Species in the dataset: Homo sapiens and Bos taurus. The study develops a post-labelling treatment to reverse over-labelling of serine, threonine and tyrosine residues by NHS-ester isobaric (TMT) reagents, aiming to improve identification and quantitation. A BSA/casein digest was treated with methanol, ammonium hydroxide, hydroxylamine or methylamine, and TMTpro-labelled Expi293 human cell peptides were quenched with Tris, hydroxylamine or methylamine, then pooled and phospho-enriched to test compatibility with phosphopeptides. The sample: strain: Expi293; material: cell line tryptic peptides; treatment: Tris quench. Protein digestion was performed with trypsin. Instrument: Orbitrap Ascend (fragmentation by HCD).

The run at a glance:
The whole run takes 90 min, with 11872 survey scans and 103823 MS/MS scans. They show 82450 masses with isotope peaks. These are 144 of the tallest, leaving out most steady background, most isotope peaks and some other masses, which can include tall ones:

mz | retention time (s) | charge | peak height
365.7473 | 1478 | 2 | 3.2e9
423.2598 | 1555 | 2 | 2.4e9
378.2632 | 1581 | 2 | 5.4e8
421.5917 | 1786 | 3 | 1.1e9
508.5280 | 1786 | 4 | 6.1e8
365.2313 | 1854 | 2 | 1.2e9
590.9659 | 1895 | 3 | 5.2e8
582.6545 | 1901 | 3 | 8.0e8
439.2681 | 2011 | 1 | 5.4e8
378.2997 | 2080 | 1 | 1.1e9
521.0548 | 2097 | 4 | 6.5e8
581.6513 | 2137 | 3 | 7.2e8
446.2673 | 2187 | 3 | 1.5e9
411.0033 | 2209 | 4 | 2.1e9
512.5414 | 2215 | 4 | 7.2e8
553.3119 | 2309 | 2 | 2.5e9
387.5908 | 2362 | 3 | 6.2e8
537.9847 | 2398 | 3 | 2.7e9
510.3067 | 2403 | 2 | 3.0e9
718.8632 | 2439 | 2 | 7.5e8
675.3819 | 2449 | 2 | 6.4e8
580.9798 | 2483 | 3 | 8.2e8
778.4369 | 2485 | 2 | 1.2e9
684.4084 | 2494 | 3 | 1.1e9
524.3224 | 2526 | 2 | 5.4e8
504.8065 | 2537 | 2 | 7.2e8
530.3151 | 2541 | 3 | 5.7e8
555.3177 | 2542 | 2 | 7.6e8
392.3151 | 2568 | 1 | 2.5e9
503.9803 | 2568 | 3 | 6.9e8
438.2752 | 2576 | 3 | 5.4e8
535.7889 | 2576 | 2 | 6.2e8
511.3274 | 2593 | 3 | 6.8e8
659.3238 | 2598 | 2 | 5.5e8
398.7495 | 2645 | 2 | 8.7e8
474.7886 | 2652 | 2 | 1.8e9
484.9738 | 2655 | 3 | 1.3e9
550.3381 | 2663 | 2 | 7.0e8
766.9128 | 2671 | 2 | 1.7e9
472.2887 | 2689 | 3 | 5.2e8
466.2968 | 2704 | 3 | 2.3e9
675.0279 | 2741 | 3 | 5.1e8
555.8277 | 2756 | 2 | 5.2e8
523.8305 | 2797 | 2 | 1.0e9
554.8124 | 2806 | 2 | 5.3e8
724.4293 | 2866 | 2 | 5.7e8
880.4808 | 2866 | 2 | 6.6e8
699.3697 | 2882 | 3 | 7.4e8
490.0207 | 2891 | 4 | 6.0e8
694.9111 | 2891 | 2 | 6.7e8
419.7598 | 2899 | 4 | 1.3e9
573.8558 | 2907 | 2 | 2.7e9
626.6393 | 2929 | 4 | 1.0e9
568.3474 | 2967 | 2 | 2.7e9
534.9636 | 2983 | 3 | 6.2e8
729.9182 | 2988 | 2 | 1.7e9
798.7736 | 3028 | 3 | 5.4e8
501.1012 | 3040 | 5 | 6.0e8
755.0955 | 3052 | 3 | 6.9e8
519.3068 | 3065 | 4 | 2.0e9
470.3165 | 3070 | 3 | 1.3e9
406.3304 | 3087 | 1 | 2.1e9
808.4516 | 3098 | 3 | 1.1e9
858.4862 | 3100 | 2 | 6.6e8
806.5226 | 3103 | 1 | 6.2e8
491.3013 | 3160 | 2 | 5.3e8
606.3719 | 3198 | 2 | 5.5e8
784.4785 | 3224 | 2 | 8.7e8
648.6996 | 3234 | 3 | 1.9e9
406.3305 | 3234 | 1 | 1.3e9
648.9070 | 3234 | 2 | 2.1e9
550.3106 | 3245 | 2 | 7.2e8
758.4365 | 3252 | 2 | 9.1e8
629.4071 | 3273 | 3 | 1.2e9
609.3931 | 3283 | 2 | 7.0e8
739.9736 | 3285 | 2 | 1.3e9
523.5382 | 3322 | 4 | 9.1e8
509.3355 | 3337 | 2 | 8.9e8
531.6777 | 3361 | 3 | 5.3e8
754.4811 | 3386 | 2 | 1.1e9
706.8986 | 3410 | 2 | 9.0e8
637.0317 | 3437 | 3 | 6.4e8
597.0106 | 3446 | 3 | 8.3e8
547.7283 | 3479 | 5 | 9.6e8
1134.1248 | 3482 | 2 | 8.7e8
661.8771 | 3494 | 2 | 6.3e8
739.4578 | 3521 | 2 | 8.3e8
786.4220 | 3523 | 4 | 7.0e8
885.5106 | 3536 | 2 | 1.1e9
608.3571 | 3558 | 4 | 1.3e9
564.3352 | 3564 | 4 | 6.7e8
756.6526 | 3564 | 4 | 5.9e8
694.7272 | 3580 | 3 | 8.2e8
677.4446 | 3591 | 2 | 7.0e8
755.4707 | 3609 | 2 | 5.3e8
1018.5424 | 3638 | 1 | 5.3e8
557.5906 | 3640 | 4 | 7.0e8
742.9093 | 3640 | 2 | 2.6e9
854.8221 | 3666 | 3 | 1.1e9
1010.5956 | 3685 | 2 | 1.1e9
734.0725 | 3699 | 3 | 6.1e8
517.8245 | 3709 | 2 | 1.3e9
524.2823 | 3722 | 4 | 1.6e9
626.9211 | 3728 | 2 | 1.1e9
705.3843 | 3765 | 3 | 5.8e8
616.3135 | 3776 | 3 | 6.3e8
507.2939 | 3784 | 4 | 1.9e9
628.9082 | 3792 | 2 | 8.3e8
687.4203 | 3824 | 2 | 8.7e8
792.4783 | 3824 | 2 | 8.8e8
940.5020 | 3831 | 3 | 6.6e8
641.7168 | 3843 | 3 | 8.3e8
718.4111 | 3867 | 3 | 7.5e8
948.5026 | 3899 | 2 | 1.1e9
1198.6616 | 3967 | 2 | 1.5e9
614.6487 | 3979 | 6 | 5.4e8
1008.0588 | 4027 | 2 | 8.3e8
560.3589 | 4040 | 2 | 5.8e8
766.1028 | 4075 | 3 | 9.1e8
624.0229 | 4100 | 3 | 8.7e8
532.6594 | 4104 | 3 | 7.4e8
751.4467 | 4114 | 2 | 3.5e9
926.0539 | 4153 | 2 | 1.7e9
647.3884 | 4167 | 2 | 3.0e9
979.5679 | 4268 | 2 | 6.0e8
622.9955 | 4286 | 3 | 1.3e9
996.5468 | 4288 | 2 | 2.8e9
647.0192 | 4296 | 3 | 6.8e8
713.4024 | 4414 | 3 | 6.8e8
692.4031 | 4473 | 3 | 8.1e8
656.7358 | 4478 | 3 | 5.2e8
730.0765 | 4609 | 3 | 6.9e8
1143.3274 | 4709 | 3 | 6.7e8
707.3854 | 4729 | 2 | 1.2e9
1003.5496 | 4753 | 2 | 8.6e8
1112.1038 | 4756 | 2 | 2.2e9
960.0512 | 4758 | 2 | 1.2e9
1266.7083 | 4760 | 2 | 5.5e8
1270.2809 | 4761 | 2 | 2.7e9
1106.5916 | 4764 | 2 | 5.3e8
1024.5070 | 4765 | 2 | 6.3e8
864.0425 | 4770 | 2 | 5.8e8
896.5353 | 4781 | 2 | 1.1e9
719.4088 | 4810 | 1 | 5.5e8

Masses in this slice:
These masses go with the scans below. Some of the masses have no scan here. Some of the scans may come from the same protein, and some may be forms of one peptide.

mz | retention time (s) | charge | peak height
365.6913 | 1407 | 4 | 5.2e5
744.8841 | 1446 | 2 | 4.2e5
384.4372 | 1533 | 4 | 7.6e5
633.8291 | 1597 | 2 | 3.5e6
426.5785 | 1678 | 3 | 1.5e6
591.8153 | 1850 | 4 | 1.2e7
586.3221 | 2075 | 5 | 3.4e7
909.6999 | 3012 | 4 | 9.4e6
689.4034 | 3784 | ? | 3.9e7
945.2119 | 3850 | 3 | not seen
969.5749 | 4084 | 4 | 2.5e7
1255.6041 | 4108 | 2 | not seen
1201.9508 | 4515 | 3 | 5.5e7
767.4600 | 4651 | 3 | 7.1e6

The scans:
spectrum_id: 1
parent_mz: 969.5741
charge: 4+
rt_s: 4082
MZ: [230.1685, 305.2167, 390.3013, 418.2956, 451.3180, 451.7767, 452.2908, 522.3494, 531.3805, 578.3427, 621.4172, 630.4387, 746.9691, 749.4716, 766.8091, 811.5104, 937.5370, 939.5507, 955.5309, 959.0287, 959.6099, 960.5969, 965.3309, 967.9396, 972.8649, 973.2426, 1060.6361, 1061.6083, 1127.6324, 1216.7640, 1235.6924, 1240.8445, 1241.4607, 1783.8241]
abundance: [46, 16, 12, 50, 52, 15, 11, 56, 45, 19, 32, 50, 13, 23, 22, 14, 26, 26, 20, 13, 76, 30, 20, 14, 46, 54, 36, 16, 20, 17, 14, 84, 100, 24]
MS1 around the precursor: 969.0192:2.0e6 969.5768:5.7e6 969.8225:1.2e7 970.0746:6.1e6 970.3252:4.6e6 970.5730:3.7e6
Best hit: (+304.21)-LLVSQGASIYIENK(+304.21)EEK(+304.21)TPLQVAK(+304.21)
Probability correct: 90%
From: 26S proteasome non-ATPase regulatory subunit 10 (PSMD10, O75832)
Ions assigned: a1 390.3013, b1 418.2956, y1 451.3180, y2 522.3494, b2 531.3805, y3 621.4172, b3 630.4387, y8++ 746.9691, y4 749.4716, y9++ 811.5104, y6 959.6099, p-NH3++++ 965.3309, b8 1060.6361, b15++ 1127.6324

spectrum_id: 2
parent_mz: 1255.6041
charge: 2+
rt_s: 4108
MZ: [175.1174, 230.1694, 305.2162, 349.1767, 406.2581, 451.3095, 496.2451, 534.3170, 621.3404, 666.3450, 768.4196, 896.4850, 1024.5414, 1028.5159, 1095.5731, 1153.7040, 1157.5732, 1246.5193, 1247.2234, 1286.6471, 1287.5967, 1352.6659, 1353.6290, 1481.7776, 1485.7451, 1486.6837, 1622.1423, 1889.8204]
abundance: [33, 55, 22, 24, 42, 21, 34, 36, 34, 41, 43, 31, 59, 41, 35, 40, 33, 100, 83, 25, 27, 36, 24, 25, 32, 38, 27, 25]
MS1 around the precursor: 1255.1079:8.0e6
Best hit: no reliable match

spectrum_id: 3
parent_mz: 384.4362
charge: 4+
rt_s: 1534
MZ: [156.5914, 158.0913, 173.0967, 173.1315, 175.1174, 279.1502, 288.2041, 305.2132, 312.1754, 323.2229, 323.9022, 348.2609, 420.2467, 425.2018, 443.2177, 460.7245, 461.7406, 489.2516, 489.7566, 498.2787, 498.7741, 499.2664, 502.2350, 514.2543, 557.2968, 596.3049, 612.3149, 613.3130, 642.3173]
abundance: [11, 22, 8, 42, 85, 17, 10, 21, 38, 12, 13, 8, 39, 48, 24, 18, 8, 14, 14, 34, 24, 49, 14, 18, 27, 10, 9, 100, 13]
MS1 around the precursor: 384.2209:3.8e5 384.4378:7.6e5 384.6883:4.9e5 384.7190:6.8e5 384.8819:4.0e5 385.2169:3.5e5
Best hit: (+304.21)-DHYEATAMHR
Probability correct: 99%
From: 26S proteasome non-ATPase regulatory subunit 10 (PSMD10, O75832)
Ions assigned: y2++ 156.5914, y1-NH3 158.0913, y1 175.1174, b2++ 279.1502, cleaved tag 305.2132, y2 312.1754, b1 420.2467, b4++ 425.2018, y3 443.2177, b5++ 460.7245, b6-H2O++ 502.2350, y4 514.2543, b2 557.2968

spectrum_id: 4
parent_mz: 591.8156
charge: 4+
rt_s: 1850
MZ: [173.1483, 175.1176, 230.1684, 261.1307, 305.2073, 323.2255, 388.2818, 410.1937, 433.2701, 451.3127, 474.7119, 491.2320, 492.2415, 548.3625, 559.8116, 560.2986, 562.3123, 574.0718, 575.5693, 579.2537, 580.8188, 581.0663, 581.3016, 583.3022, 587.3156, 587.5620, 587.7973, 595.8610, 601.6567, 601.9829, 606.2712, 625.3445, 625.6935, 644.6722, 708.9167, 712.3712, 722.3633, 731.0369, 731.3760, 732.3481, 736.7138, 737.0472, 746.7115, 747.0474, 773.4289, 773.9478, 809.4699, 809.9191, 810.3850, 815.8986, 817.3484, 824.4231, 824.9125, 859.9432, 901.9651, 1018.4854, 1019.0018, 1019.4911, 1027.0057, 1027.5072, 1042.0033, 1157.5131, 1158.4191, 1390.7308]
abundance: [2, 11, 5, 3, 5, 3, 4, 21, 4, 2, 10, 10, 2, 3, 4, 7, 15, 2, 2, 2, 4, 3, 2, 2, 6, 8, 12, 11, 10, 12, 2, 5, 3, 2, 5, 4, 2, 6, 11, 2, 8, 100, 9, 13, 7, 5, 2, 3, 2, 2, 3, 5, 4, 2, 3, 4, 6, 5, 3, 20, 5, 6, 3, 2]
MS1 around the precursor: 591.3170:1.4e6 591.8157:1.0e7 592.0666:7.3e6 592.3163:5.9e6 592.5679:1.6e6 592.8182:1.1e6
Best hit: (+304.21)-QEPVK(+304.21)PEEGRDMANR
Probability correct: 99%
From: Transforming protein RhoA (RHOA, P61586)
Ions assigned: y1 175.1176, y7++ 410.1937, b1 433.2701, y8++ 474.7119, y4 491.2320, b2 562.3123, y10-NH3++ 579.2537, p-H2O++++ 587.3156, p-NH3++++ 587.5620, b5++ 595.8610, y13+++ 601.6567, y5 606.2712, b11+++ 625.3445, y14+++ 644.6722, b7++ 708.9167, b8++ 773.4289, y13++ 901.9651, y10-NH3 1157.5131

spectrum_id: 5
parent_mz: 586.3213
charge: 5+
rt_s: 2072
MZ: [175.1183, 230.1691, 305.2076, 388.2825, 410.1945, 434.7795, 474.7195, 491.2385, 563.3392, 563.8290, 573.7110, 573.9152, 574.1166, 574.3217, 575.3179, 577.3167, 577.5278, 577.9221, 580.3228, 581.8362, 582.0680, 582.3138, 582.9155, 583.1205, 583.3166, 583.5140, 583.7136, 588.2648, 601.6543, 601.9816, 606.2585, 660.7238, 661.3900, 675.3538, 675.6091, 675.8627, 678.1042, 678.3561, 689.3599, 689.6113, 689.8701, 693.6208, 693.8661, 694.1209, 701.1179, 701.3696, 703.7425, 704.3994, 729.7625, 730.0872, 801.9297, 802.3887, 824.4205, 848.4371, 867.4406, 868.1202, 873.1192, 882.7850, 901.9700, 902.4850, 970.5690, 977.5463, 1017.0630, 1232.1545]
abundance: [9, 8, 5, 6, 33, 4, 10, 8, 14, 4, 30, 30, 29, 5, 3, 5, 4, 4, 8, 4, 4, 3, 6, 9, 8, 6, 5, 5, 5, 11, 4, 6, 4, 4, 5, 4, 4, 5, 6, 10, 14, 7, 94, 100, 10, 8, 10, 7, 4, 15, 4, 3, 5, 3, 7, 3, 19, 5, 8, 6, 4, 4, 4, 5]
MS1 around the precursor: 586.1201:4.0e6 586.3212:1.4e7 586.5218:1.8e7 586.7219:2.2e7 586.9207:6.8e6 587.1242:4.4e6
Relative to scan 4, this peptide measures about 563.34 Da heavier. The peaks in common include that scan's y1, y4, y5, y7++, y8++, y13++ and y13+++.
Best hit: (+304.21)-MK(+304.21)QEPVK(+304.21)PEEGRDMANR
Probability correct: 99%
From: Transforming protein RhoA (RHOA, P61586)
Ions assigned: y1 175.1183, y7++ 410.1945, b2++ 434.7795, y8++ 474.7195, y4 491.2385, b4++ 563.3392, p-NH3^5 582.9155, p-NH3^5 isotope 583.1205, p-NH3^5 2nd isotope 583.3166, p-NH3^5 3rd isotope 583.5140, y5-H2O 588.2648, y13+++ 601.6543, y5 606.2585, b9+++ 660.7238, b6++ 661.3900, b10+++ 703.7425, y13++ 901.9700

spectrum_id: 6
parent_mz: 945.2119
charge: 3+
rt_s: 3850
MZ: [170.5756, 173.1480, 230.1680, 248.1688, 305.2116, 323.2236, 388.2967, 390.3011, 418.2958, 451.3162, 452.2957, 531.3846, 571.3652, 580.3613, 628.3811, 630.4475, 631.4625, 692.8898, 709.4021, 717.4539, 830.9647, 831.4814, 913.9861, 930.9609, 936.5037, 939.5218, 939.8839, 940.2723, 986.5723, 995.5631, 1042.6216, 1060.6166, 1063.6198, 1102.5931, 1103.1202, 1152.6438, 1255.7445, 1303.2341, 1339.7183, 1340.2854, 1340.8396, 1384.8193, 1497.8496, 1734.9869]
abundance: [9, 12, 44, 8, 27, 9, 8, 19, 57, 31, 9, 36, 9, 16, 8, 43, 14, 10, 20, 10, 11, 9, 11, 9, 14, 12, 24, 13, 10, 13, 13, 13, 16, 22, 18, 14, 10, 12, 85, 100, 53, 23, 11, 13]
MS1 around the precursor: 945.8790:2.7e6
Against scan 1, this peptide measures about 1041.65 Da lighter. The peaks in common include that scan's b1, b2, b3, b8 and y1.
Best hit: (+304.21)-LLVSQGASIYIENK(+304.21)EEK(+304.21)
Probability correct: 99%
From: 26S proteasome non-ATPase regulatory subunit 10 (PSMD10, O75832)
Ions assigned: cleaved tag 305.2116, a1 390.3011, b1 418.2958, y1 451.3162, b2 531.3846, y4++ 571.3652, y2 580.3613, y5++ 628.3811, b3 630.4475, y6++ 692.8898, y3 709.4021, y8++ 830.9647, p-NH3+++ 939.5218, b8-H2O 1042.6216, b8 1060.6166, y14++ 1102.5931, y5 1255.7445, y6 1384.8193, y7 1497.8496

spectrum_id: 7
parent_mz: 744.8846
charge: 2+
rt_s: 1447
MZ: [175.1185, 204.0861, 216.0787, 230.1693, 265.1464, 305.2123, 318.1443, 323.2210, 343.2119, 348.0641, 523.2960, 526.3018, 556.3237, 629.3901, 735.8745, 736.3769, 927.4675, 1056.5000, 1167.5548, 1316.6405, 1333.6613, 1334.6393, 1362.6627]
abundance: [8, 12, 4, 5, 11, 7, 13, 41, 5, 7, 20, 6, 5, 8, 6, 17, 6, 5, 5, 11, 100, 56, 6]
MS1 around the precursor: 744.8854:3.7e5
Best hit: (+304.21)-QEGGQEAAAPAR
Probability correct: 90%
From: DNA-binding protein SMUBP-2 (IGHMBP2, P38935)
Ions assigned: y1 175.1185, y3 343.2119, y6 556.3237, p-H2O++ 735.8745, p-NH3++ 736.3769, y10 927.4675, y11 1056.5000

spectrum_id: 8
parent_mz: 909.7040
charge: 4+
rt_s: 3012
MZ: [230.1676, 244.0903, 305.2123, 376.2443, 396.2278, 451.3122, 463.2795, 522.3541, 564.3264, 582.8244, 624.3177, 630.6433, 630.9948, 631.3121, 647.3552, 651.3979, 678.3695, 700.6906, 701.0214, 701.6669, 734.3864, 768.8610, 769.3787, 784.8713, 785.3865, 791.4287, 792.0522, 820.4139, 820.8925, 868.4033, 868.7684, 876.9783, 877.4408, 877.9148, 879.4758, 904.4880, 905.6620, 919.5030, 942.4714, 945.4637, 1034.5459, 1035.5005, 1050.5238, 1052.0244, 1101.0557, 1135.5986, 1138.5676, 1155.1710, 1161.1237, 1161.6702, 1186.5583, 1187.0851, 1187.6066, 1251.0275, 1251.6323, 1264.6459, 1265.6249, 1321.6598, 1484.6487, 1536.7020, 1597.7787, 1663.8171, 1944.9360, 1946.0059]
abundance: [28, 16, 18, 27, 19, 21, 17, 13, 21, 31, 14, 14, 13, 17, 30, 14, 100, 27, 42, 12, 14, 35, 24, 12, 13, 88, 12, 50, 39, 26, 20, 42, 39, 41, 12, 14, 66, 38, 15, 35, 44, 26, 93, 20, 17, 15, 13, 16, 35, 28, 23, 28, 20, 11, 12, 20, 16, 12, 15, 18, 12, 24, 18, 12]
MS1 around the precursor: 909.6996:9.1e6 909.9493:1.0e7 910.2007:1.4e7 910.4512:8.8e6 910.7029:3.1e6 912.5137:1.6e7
Best hit: (+304.21)-ASTNIQDTEGNTPLHLAC(+57.02)DEERVEEAK(+304.21)
Probability correct: 99%
From: 26S proteasome non-ATPase regulatory subunit 10 (PSMD10, O75832)
Ions assigned: internal QD 244.0903, cleaved tag 305.2123, b1 376.2443, y1 451.3122, b2 463.2795, y2 522.3541, b3 564.3264, y7++ 582.8244, y13+++ 630.6433, y8++ 647.3552, y3 651.3979, b4 678.3695, y15+++ 700.6906, y15+++ isotope 701.0214, y16+++ 734.3864, y10++ 784.8713, y11++ 820.4139, b6 919.5030, b15++ 942.4714, y13++ 945.4637, b7 1034.5459, y15++ 1050.5238, y16++ 1101.0557, b8 1135.5986, b9 1264.6459, b10 1321.6598

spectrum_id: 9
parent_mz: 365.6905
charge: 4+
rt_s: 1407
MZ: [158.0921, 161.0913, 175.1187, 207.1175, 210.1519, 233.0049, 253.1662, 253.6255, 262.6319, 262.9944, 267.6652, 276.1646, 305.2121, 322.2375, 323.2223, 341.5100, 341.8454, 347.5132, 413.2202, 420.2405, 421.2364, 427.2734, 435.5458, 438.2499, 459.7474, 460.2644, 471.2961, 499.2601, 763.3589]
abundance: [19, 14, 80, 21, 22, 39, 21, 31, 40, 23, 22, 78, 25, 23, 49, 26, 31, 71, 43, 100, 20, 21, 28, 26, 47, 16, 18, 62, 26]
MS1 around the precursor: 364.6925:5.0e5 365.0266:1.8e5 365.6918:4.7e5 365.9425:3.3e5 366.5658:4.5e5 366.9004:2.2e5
Best hit: (+304.21)-DLRNDEHTR
Probability correct: 75%
From: Transforming protein RhoA (RHOA, P61586), if the peptide is right
Ions assigned: y1-NH3 158.0921, y1 175.1187, y3++ 207.1175, y4-H2O++ 262.6319, y2 276.1646, cleaved tag 305.2121, y8+++ 347.5132, y3 413.2202, b1 420.2405, b5++ 459.7474, internal LRND 499.2601

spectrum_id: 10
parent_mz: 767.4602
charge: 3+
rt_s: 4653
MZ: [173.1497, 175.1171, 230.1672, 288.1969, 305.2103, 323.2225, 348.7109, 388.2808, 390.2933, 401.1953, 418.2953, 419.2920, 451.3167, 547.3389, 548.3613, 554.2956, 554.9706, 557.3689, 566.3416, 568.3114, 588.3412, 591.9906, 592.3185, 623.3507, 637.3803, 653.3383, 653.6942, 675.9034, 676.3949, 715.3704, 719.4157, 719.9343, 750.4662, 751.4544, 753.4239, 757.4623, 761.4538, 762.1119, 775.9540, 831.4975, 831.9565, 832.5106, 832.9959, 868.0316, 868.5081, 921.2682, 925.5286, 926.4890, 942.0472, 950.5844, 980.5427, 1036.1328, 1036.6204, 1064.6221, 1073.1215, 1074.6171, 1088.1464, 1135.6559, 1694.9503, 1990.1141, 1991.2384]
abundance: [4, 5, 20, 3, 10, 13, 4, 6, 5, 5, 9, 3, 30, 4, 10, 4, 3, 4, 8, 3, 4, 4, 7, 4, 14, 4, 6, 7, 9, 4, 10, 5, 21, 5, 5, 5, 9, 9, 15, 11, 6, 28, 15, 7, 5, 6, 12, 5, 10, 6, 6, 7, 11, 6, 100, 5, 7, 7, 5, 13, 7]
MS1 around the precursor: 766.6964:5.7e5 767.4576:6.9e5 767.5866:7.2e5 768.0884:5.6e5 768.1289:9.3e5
Best hit: (+304.21)-LEELK(+304.21)ESILADK(+304.21)
Probability correct: 99%
From: 26S proteasome non-ATPase regulatory subunit 10 (PSMD10, O75832)
Ions assigned: cleaved tag 305.2103, b1 418.2953, y1 451.3167, b2 547.3389, y2 566.3416, y3 637.3803, b6++ 675.9034, b3 676.3949, b7++ 719.4157, y4 750.4662, p-H2O+++ 761.4538, b8++ 775.9540, b9++ 832.5106, b10++ 868.0316, y10-H2O++ 868.5081, b11++ 925.5286, y11++ 942.0472, y6 950.5844

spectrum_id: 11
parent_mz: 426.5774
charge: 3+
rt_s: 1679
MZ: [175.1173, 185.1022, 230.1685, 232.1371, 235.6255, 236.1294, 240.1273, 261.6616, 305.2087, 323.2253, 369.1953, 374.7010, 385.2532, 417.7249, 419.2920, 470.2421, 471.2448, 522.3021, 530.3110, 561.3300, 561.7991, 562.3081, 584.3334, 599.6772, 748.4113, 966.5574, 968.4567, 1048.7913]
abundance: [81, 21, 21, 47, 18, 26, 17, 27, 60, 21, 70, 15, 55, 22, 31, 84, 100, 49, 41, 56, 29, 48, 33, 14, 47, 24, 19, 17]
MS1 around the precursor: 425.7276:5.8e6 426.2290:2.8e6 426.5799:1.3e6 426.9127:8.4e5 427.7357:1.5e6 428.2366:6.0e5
Best hit: not identified

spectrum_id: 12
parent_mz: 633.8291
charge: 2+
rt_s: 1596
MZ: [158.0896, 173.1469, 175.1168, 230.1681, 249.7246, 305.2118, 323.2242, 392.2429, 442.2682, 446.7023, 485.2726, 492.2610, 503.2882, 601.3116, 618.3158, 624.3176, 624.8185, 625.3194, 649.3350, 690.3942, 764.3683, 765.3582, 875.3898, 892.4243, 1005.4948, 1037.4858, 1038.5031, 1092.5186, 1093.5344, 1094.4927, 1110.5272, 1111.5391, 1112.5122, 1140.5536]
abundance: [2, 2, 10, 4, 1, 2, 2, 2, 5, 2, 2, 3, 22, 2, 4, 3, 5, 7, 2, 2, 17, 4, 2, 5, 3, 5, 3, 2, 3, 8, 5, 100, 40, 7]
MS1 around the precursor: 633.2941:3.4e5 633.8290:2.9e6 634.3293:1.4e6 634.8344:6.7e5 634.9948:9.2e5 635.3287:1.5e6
Best hit: (+304.21)-SQEDQLSR
Probability correct: 99%
From: Charged multivesicular body protein 1a (CHMP1A, Q9HD42)
Ions assigned: y1-NH3 158.0896, y1 175.1168, cleaved tag 305.2118, b1 392.2429, y4-H2O 485.2726, y4 503.2882, y5 618.3158, p-H2O++ 624.8185, p-NH3++ 625.3194, b3 649.3350, b4 764.3683, b5-NH3 875.3898, b5 892.4243

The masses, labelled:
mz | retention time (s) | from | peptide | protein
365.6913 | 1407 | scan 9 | (+304.21)-DLRNDEHTR (uncertain) | RHOA, if the peptide is right
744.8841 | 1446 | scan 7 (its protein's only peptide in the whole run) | (+304.21)-QEGGQEAAAPAR | IGHMBP2 (rests on one peptide)
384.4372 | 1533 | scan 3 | (+304.21)-DHYEATAMHR | PSMD10
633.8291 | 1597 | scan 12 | (+304.21)-SQEDQLSR | CHMP1A
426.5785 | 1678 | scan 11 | not assigned | -
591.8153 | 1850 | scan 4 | (+304.21)-QEPVK(+304.21)PEEGRDMANR | RHOA
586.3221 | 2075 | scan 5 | (+304.21)-MK(+304.21)QEPVK(+304.21)PEEGRDMANR | RHOA
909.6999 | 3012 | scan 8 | (+304.21)-ASTNIQDTEGNTPLHLAC(+57.02)DEERVEEAK(+304.21) | PSMD10
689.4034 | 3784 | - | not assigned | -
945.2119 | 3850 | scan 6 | (+304.21)-LLVSQGASIYIENK(+304.21)EEK(+304.21) | PSMD10
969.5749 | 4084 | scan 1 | (+304.21)-LLVSQGASIYIENK(+304.21)EEK(+304.21)TPLQVAK(+304.21) | PSMD10
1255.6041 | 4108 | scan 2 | not assigned | -
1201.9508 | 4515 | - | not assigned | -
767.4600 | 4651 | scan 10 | (+304.21)-LEELK(+304.21)ESILADK(+304.21) | PSMD10

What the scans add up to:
- Scans 1, 3, 6, 8 and 10: 5 peptides of 26S proteasome non-ATPase regulatory subunit 10 (PSMD10, O75832). These scans cover residues 19-30, 136-145 and 163-213 of its 226 residues.
- Scans 4 and 5: 2 peptides of Transforming protein RhoA (RHOA, P61586). These scans cover residues 134-150 of its 193 residues. Scan 9 may belong here too.